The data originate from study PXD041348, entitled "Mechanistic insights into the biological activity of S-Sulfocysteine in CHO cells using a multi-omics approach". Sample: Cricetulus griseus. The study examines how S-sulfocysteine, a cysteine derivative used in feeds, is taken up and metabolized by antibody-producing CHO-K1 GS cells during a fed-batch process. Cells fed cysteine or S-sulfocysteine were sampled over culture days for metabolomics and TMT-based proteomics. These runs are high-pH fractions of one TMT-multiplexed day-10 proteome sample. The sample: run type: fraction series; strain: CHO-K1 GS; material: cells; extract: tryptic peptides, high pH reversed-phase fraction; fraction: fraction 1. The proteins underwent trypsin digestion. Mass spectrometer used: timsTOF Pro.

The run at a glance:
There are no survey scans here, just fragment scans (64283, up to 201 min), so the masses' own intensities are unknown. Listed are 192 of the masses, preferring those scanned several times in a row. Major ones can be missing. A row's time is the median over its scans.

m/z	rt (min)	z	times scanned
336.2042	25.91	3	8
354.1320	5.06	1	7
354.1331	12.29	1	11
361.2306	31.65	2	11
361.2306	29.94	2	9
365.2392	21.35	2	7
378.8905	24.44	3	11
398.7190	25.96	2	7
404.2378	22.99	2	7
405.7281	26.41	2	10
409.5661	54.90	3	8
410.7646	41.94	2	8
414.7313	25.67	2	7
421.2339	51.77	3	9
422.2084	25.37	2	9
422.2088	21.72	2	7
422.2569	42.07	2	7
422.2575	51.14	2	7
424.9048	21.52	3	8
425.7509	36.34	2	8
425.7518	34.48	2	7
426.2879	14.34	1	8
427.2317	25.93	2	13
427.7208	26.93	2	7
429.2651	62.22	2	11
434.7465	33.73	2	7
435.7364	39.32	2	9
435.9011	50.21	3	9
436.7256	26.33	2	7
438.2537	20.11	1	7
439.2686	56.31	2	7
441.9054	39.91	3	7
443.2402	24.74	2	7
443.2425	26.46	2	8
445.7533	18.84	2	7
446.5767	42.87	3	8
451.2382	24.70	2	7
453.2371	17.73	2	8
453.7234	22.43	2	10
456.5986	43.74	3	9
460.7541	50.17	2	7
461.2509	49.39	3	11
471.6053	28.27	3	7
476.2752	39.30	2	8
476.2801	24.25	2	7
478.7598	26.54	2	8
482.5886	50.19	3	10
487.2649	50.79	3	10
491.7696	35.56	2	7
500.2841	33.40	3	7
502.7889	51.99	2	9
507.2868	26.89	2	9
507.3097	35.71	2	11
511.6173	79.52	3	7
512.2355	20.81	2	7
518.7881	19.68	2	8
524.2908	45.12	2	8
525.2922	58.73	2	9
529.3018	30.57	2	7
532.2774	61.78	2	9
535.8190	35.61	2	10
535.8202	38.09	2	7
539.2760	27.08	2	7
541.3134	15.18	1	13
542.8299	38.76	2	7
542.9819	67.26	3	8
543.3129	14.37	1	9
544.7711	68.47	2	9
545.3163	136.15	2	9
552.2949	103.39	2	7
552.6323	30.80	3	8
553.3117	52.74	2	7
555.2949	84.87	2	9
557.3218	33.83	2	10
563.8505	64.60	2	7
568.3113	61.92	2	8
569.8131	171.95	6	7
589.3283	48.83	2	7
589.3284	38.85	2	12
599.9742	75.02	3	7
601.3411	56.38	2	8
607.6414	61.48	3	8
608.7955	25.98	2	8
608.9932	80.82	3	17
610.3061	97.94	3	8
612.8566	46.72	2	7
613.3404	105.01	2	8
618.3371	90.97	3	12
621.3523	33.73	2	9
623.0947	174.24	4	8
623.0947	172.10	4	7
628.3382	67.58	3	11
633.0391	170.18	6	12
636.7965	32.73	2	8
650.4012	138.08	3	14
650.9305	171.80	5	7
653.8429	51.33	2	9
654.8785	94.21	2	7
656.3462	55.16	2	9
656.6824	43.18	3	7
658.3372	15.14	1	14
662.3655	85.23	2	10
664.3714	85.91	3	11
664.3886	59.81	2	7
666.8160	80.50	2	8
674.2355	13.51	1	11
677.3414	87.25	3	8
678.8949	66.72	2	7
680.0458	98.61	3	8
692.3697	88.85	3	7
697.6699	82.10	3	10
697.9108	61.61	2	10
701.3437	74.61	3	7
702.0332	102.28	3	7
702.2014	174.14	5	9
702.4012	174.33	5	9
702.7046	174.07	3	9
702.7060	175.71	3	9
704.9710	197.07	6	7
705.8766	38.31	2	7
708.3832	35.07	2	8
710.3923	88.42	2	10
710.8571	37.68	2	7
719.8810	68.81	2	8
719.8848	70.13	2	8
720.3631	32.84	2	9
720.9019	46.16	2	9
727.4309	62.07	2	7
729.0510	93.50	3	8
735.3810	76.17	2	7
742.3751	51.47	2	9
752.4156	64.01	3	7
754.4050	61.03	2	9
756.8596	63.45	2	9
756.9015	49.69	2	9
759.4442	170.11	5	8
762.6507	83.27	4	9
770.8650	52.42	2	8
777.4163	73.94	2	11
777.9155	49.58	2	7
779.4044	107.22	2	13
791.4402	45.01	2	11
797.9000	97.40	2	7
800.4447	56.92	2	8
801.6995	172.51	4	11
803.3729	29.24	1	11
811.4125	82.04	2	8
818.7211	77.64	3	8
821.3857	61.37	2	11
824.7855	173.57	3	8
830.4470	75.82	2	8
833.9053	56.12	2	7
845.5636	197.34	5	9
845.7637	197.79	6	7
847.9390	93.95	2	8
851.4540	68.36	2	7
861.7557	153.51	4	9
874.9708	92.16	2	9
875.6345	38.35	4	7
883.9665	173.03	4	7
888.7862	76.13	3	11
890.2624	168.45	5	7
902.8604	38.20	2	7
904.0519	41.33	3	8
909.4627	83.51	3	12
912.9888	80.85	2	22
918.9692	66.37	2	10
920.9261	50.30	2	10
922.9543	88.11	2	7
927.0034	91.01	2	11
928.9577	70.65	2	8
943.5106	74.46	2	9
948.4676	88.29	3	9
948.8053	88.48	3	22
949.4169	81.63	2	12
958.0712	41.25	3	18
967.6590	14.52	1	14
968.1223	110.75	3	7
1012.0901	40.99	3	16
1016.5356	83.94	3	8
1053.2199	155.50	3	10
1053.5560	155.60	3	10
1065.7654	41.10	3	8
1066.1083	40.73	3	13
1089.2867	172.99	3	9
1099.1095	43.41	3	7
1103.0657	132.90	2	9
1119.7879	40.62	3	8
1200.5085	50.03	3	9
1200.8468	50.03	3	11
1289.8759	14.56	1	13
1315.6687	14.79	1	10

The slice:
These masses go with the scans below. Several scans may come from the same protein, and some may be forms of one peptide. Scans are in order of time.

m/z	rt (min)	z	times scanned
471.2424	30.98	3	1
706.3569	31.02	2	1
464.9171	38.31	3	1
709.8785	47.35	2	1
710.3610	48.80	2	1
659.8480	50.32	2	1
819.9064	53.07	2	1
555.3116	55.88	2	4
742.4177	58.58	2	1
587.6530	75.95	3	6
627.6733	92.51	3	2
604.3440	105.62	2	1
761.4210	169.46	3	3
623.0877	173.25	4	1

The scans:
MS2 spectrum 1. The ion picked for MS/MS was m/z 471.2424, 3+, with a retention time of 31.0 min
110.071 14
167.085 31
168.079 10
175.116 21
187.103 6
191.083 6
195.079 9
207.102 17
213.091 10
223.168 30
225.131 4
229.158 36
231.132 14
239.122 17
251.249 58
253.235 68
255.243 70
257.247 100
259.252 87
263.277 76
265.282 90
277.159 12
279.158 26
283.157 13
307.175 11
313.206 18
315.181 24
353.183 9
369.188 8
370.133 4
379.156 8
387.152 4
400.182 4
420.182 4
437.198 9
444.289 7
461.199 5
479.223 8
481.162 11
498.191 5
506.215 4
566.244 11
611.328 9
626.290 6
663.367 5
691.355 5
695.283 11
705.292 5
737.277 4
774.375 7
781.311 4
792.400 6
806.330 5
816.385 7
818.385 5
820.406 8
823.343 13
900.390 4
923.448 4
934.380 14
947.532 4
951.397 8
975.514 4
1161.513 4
Candidate sequences: {"[TMTpro]-RQQEEMMR": "90%"}
From: Non-POU domain-containing octamer-binding protein (Nono, A0A8C2L8F1)
Fragment ions:
* 175.12 = y1 +R
* 437.20 = y3 +MM
* 566.24 = y4 +E
* 695.28 = y5 +E
* 823.34 = y6 +Q
* 951.40 = y7 +Q
* 975.51 = b5
* 934.38 = y7-NH3

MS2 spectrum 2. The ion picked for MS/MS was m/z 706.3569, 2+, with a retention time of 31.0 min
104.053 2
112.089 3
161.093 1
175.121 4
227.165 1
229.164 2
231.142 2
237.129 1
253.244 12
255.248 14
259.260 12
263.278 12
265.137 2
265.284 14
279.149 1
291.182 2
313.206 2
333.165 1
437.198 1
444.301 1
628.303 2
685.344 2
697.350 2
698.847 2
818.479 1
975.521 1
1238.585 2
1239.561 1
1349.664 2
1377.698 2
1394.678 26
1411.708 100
Same neutral mass as scan 1, in a different charge state and at about the same time. The peaks in common include scan 1's b5, y1 and y3.
Candidate sequences: {"[TMTpro]-RQQEEMMR": "90%"}
From: Non-POU domain-containing octamer-binding protein (Nono, A0A8C2L8F1)
Fragment ions:
* 175.12 = y1 +R
* 437.20 = y3 +MM
* 975.52 = b5
* 697.35 = prec-H2O(2+)
* 1411.71 = prec
* 104.05 = immonium M

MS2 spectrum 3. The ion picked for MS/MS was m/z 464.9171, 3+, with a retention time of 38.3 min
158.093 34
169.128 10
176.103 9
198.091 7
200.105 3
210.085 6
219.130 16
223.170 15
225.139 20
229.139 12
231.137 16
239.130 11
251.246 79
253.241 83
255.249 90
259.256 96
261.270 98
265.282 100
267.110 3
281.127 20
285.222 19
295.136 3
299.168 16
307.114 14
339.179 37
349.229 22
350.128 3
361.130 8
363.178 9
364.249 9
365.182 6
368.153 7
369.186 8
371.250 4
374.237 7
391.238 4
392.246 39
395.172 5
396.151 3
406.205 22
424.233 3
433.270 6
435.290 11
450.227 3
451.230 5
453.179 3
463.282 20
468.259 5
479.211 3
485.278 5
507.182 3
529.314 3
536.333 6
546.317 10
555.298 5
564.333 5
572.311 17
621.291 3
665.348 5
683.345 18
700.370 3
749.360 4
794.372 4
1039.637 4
Candidate sequences: {"[TMTpro]-SATEQSGT[Dehydrated]GIR": "80%"}
From: Apoptosis-inducing factor 1, mitochondrial (H671_xg19977, A0A061HZ30), if the peptide is right
Fragment ions:
* 485.28 = y5
* 572.31 = y6 +S
* 700.37 = y7 +Q
* 392.25 = b1 +[TMTpro]-S
* 463.28 = b2 +A
* 564.33 = b3 +T
* 158.09 = y1-NH3
* 468.26 = y5-NH3
* 683.35 = y7-NH3
* 406.21 = y8-H2O(2+)
* 546.32 = b3-H2O
* 364.25 = a1
* 435.29 = a2
* 536.33 = a3

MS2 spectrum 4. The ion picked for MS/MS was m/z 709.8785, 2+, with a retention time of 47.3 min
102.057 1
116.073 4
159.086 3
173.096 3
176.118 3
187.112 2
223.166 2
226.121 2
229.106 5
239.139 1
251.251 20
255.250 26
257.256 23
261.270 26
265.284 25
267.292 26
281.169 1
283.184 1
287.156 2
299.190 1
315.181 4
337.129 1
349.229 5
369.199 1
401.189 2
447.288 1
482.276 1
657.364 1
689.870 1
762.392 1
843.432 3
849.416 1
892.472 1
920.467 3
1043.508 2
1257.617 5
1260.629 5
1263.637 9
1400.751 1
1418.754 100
Candidate sequences: {"[TMTpro]-AAEGESAPQVR": "85%"}
From: Apoptosis-inducing factor 1, mitochondrial (H671_xg19977, A0A061HZ30)
Fragment ions:
* 657.36 = y6
* 843.43 = y8 +GE
* 1043.51 = y10 +AE
* 447.29 = b2 +[TMTpro]-AA
* 762.39 = b5 +EGE
* 849.42 = b6 +S
* 920.47 = b7 +A
* 482.28 = y4-NH3
* 892.47 = a7
* 1418.75 = prec

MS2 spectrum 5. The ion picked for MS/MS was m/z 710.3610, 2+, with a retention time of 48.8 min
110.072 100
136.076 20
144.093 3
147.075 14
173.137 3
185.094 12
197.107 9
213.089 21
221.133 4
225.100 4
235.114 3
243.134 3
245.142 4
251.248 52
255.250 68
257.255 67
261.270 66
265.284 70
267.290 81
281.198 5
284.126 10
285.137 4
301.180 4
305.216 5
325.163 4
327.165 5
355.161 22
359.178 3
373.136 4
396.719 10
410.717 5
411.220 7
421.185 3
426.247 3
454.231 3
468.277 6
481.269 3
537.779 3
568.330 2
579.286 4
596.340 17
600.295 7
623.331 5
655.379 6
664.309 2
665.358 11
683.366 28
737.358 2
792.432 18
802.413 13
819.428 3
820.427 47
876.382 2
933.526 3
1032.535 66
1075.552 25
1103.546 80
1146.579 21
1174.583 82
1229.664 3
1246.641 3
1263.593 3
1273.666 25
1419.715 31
Candidate sequences: {"[TMTpro]-YQSHPDAAVQ": "99%"}
From: 3-phosphoinositide-dependent protein kinase 1 (Pdpk1, A0A8C2LC32)
Fragment ions:
* 147.08 = y1 +Q
* 600.30 = y6
* 737.36 = y7 +H
* 468.28 = b1 +[TMTpro]-Y
* 596.34 = b2 +Q
* 683.37 = b3 +S
* 820.43 = b4 +H
* 1103.55 = b7 +PDA
* 1174.58 = b8 +A
* 1273.67 = b9 +V
* 665.36 = b3-H2O
* 802.41 = b4-H2O
* 579.29 = b8-NH3(2+)
* 655.38 = a3
* 792.43 = a4
* 1075.55 = a7
* 1146.58 = a8
* 1419.72 = prec
* 284.13 = internal PDA
* 355.16 = internal PDAA
* 421.19 = internal HPDA
* 454.23 = internal PDAAV
* 110.07 = immonium H
* 136.08 = immonium Y
* 305.22 = intact tag

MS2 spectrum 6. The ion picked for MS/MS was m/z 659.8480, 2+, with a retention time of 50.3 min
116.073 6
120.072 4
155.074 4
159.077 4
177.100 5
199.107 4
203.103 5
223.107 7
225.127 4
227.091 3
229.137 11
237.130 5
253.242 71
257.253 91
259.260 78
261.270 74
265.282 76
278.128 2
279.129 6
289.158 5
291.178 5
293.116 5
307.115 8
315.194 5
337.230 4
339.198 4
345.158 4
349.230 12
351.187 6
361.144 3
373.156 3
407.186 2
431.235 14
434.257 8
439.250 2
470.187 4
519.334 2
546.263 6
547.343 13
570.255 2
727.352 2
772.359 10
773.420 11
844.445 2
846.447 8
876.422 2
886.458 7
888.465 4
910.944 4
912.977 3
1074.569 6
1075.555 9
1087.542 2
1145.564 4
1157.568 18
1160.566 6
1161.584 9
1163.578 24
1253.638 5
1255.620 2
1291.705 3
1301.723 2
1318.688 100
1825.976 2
Candidate sequences: {"[TMTpro]-ELPEDQQR": "50%"}
From: Serine/threonine-protein phosphatase 6 regulatory subunit 1 isoform X2 (Ppp6r1, A0A9J7JRR3), if the peptide is right
Fragment ions:
* 431.24 = y3 +QQR
* 546.26 = y4 +D
* 772.36 = y6 +PE
* 434.26 = b1 +[TMTpro]-E
* 547.34 = b2 +L
* 888.47 = b5 +PED
* 1318.69 = prec

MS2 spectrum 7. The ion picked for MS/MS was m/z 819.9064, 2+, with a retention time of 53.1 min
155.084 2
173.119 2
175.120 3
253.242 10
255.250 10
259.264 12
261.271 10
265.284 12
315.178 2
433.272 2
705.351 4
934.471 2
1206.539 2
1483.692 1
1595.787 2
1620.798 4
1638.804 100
Candidate sequences: {"[TMTpro]-QGPTMDGTTAEAR": "90%"}
From: 3-phosphoinositide-dependent protein kinase 1 (Pdpk1, A0A8C2LC32)
Fragment ions:
* 175.12 = y1 +R
* 705.35 = y7
* 1206.54 = y12
* 433.27 = b1 +[TMTpro]-Q
* 1638.80 = prec

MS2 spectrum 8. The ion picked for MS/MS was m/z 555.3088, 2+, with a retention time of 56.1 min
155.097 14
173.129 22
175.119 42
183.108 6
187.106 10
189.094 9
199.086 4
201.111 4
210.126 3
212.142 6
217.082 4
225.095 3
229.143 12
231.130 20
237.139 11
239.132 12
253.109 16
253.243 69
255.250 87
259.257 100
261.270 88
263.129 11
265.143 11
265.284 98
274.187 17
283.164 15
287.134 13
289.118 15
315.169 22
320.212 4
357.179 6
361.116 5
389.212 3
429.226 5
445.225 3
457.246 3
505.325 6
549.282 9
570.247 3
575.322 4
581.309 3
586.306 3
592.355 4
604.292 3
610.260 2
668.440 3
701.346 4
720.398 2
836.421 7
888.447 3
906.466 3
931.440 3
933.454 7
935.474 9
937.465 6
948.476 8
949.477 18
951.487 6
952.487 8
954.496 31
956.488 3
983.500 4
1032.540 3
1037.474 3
Candidate sequences: {"[TMTpro]-SLSEDVR": "90%"}
From: Transmembrane protein 131 (Tmem131, A0A8C2MAC2)
Fragment ions:
* 175.12 = y1 +R
* 274.19 = y2 +V
* 389.21 = y3 +D
* 505.33 = b2 +[TMTpro]-SL
* 592.36 = b3 +S
* 836.42 = b5 +ED
* 935.47 = b6 +V
* 701.35 = y6-NH3

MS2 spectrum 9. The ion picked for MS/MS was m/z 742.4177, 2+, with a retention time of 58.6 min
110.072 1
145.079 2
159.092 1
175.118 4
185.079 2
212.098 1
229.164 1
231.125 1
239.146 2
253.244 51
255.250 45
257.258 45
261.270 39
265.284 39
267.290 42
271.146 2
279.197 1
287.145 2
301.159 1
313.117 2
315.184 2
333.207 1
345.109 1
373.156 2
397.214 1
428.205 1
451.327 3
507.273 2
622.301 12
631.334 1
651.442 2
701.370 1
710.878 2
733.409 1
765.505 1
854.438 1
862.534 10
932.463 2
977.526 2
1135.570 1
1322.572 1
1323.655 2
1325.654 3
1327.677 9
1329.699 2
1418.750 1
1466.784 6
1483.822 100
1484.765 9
Candidate sequences: {"[TMTpro]-SDDPNVTK[TMTpro]": "50%"}
From: Apoptosis-inducing factor 1, mitochondrial (H671_xg19977, A0A061HZ30), if the peptide is right
Fragment ions:
* 451.33 = y1 +K[TMTpro]
* 651.44 = y3 +VT
* 862.53 = y5 +PN
* 507.27 = b2 +[TMTpro]-SD
* 622.30 = b3 +D
* 932.46 = b6 +PNV
* 733.41 = prec-H2O(2+)
* 1483.82 = prec

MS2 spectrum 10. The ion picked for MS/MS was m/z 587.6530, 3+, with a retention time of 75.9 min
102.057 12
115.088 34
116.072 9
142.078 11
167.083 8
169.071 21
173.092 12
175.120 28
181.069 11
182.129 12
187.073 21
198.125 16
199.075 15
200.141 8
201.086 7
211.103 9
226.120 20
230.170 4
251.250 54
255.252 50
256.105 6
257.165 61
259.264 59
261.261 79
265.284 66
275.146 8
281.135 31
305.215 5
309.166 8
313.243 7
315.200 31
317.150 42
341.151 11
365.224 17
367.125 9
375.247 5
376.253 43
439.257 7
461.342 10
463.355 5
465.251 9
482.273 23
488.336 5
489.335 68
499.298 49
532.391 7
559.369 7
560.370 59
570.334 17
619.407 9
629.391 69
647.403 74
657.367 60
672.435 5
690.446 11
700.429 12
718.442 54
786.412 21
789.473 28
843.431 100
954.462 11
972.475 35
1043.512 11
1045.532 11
Compared with scan 4, the neutral mass is about 342.19 Da heavier. Recurring here: scan 4's y6, y8 and y10. Shifted by that mass: that scan's b2 to 789.47 (b6 here).
Candidate sequences: {"[TMTpro]-AIASAAEGESAPQVR": "99%"}
From: Apoptosis-inducing factor 1, mitochondrial (H671_xg19977, A0A061HZ30)
Fragment ions:
* 175.12 = y1 +R
* 499.30 = y4 +PQV
* 570.33 = y5 +A
* 657.37 = y6 +S
* 786.41 = y7 +E
* 843.43 = y8 +G
* 972.48 = y9 +E
* 1043.51 = y10 +A
* 376.25 = b1 +[TMTpro]-A
* 489.34 = b2 +I
* 560.37 = b3 +A
* 647.40 = b4 +S
* 718.44 = b5 +A
* 789.47 = b6 +A
* 482.27 = y4-NH3
* 954.46 = y9-H2O
* 629.39 = b4-H2O
* 700.43 = b5-H2O
* 461.34 = a2
* 619.41 = a4
* 690.45 = a5
* 173.09 = internal AE-CO
* 187.07 = internal EG
* 198.13 = internal PQ-CO
* 201.09 = internal AE
* 226.12 = internal PQ
* 305.22 = intact tag

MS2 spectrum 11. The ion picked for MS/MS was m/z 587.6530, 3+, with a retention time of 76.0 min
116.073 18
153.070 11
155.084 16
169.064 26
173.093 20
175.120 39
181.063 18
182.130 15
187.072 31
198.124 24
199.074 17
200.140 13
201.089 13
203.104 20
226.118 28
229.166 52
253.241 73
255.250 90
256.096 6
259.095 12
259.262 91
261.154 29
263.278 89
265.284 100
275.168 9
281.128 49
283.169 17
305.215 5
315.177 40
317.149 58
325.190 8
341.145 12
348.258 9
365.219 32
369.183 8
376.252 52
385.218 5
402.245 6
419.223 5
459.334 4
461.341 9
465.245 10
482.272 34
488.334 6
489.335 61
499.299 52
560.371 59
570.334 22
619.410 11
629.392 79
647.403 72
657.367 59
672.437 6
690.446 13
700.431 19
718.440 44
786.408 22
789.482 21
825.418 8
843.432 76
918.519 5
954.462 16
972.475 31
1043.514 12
The same precursor as scan 10 and at about the same time. Recurring here: that scan's y1, y4, y5, y6, y7, y8, y9 and y10.
Candidate sequences: {"[TMTpro]-AIASAAEGESAPQVR": "99%"}
From: Apoptosis-inducing factor 1, mitochondrial (H671_xg19977, A0A061HZ30)
Fragment ions:
* 175.12 = y1 +R
* 402.25 = y3 +QV
* 499.30 = y4 +P
* 570.33 = y5 +A
* 657.37 = y6 +S
* 786.41 = y7 +E
* 843.43 = y8 +G
* 972.48 = y9 +E
* 1043.51 = y10 +A
* 376.25 = b1 +[TMTpro]-A
* 489.34 = b2 +I
* 560.37 = b3 +A
* 647.40 = b4 +S
* 718.44 = b5 +A
* 789.48 = b6 +A
* 918.52 = b7 +E
* 385.22 = y3-NH3
* 482.27 = y4-NH3
* 825.42 = y8-H2O
* 954.46 = y9-H2O
* 629.39 = b4-H2O
* 700.43 = b5-H2O
* 348.26 = a1
* 461.34 = a2
* 619.41 = a4
* 690.45 = a5
* 187.07 = internal EG
* 198.12 = internal PQ-CO
* 226.12 = internal PQ
* 305.22 = intact tag

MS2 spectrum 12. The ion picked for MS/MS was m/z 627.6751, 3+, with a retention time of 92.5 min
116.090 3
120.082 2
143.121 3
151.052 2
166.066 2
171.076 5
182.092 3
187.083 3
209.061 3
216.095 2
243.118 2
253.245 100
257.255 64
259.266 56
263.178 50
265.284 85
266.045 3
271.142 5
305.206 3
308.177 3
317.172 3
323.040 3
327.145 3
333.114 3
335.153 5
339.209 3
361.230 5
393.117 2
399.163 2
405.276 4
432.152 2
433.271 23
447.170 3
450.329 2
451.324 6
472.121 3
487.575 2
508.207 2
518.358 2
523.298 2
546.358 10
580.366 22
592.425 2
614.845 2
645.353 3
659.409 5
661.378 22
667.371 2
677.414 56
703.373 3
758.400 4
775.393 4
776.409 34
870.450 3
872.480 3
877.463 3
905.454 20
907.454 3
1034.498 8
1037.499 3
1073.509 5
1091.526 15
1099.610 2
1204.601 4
Candidate sequences: {"[TMTpro]-QLDDEEGLPEK[TMTpro]": "99%"}
From: Non-POU domain-containing octamer-binding protein (Nono, A0A8C2L8F1)
Fragment ions:
* 451.32 = y1 +K[TMTpro]
* 580.37 = y2 +E
* 677.41 = y3 +P
* 339.21 = y3(2+)
* 433.27 = b1 +[TMTpro]-Q
* 546.36 = b2 +L
* 661.38 = b3 +D
* 776.41 = b4 +D
* 905.45 = b5 +E
* 1034.50 = b6 +E
* 1091.53 = b7 +G
* 1204.60 = b8 +L
* 659.41 = y3-H2O
* 758.40 = b4-H2O
* 1073.51 = b7-H2O
* 405.28 = a1
* 518.36 = a2
* 877.46 = a5

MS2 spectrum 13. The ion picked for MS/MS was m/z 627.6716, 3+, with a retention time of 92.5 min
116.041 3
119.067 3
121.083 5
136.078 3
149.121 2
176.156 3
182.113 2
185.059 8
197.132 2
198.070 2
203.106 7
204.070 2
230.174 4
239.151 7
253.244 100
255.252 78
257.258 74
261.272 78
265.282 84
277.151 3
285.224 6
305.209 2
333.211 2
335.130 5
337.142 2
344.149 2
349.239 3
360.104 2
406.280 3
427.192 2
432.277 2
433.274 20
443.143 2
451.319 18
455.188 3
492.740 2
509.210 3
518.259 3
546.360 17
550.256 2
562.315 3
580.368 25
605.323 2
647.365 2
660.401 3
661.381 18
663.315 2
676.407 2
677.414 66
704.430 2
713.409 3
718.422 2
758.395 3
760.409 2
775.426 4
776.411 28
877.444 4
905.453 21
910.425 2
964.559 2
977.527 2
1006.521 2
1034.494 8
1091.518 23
Same precursor as scan 12 and at about the same time. The peaks in common include that scan's b3, b4, b5, b6, b7, y1, y2 and y3.
Candidate sequences: {"[TMTpro]-QLDDEEGLPEK[TMTpro]": "99%"}
From: Non-POU domain-containing octamer-binding protein (Nono, A0A8C2L8F1)
Fragment ions:
* 451.32 = y1 +K[TMTpro]
* 580.37 = y2 +E
* 677.41 = y3 +P
* 433.27 = b1 +[TMTpro]-Q
* 546.36 = b2 +L
* 661.38 = b3 +D
* 776.41 = b4 +D
* 905.45 = b5 +E
* 1034.49 = b6 +E
* 1091.52 = b7 +G
* 758.40 = b4-H2O
* 360.10 = internal DDE

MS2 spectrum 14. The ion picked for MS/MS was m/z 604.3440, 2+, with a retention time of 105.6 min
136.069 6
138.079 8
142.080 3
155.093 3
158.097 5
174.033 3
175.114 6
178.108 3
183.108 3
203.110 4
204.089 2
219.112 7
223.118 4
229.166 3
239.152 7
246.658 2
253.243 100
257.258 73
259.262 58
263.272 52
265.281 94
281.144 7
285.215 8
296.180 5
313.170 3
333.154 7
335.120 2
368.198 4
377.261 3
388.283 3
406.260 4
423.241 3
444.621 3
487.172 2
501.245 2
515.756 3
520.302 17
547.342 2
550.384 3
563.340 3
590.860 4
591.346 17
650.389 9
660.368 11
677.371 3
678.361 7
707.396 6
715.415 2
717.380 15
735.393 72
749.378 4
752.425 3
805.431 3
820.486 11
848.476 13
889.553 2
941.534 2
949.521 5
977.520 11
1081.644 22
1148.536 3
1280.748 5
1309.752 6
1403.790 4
Candidate sequences: {"[TMTpro]-SQASGIEVI": "99%"}
From: Apoptosis-inducing factor 1, mitochondrial (H671_xg19977, A0A061HZ30)
Fragment ions:
* 520.30 = b2 +[TMTpro]-SQ
* 591.35 = b3 +A
* 735.39 = b5 +SG
* 848.48 = b6 +I
* 977.52 = b7 +E
* 660.37 = b4-H2O
* 717.38 = b5-H2O
* 563.34 = a3
* 707.40 = a5
* 820.49 = a6
* 949.52 = a7

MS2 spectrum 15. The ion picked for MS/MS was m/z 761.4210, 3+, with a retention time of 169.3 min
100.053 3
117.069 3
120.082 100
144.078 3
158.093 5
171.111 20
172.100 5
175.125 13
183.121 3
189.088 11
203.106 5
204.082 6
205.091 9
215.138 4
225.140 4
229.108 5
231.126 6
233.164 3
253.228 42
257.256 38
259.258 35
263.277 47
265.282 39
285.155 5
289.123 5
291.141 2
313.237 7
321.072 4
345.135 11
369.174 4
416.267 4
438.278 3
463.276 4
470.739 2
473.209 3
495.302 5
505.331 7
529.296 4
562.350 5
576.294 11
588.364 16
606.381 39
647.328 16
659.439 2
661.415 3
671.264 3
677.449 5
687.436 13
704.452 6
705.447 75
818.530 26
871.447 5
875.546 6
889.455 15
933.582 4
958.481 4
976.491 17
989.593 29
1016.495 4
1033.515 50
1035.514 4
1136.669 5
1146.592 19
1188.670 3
Candidate sequences: {"[TMTpro]-SITVIGGGFLGSELAC[Carbamidomethyl]ALGR": "99%"}
From: Apoptosis-inducing factor 1, mitochondrial (H671_xg19977, A0A061HZ30)
Fragment ions:
* 416.27 = y4
* 576.29 = y5 +C[Carbamidomethyl]
* 647.33 = y6 +A
* 889.46 = y8 +EL
* 976.49 = y9 +S
* 1033.52 = y10 +G
* 1146.59 = y11 +L
* 505.33 = b2 +[TMTpro]-SI
* 606.38 = b3 +T
* 705.45 = b4 +V
* 818.53 = b5 +I
* 875.55 = b6 +G
* 989.59 = b8 +GG
* 1136.67 = b9 +F
* 158.09 = y1-NH3
* 871.45 = y8-H2O
* 958.48 = y9-H2O
* 1016.50 = y10-NH3
* 588.36 = b3-H2O
* 687.44 = b4-H2O
* 677.45 = a4
* 171.11 = internal IG
* 215.14 = internal IT
* 285.16 = internal IGGG
* 120.08 = immonium F

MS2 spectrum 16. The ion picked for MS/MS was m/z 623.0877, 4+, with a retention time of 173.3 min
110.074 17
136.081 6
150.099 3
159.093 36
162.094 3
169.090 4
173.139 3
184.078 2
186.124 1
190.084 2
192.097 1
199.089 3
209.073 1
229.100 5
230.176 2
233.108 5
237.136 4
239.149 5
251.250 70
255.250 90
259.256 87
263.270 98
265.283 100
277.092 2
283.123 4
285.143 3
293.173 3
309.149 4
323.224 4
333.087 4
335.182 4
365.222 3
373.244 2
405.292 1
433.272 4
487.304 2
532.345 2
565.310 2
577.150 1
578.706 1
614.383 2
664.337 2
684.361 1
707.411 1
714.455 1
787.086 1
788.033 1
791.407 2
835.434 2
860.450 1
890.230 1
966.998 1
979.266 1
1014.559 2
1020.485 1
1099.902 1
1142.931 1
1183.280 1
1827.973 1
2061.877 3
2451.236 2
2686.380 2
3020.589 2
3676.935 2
Candidate sequences: no confident match

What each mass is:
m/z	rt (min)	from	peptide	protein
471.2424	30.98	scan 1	[TMTpro]-RQQEEMMR	Nono
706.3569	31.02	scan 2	[TMTpro]-RQQEEMMR	Nono
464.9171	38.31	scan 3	[TMTpro]-SATEQSGT[Dehydrated]GIR (uncertain)	Apoptosis-inducing factor 1, mitochondrial (A0A061HZ30), if the peptide is right
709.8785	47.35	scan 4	[TMTpro]-AAEGESAPQVR	Apoptosis-inducing factor 1, mitochondrial (A0A061HZ30)
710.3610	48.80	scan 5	[TMTpro]-YQSHPDAAVQ	Pdpk1
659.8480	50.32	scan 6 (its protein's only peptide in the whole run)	[TMTpro]-ELPEDQQR (only a guess)	Ppp6r1, if the peptide is right (rests on one peptide)
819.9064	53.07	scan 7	[TMTpro]-QGPTMDGTTAEAR	Pdpk1
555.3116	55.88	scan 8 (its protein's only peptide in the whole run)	[TMTpro]-SLSEDVR	Tmem131 (rests on one peptide)
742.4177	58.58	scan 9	[TMTpro]-SDDPNVTK[TMTpro] (uncertain)	Apoptosis-inducing factor 1, mitochondrial (A0A061HZ30), if the peptide is right
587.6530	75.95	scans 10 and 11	[TMTpro]-AIASAAEGESAPQVR	Apoptosis-inducing factor 1, mitochondrial (A0A061HZ30)
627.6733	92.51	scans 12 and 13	[TMTpro]-QLDDEEGLPEK[TMTpro]	Nono
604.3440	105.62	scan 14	[TMTpro]-SQASGIEVI	Apoptosis-inducing factor 1, mitochondrial (A0A061HZ30)
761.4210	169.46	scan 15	[TMTpro]-SITVIGGGFLGSELAC[Carbamidomethyl]ALGR	Apoptosis-inducing factor 1, mitochondrial (A0A061HZ30)
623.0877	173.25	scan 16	unlabelled	-

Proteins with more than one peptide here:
- Scans 1, 2, 12 and 13: 2 peptides of Non-POU domain-containing octamer-binding protein (Nono, A0A8C2L8F1). These scans cover residues 230-240 and 358-365 of its 472 residues.
- Scans 4, 10, 11, 14 and 15: 4 peptides of Apoptosis-inducing factor 1, mitochondrial (H671_xg19977, A0A061HZ30). These scans cover residues 133-147, 322-341 and 343-351 of its 633 residues. Scans 3 and 9 may belong here too.
- Scans 5 and 7: 2 peptides of 3-phosphoinositide-dependent protein kinase 1 (Pdpk1, A0A8C2LC32). These scans cover residues 49-61 and 551-560 of its 560 residues.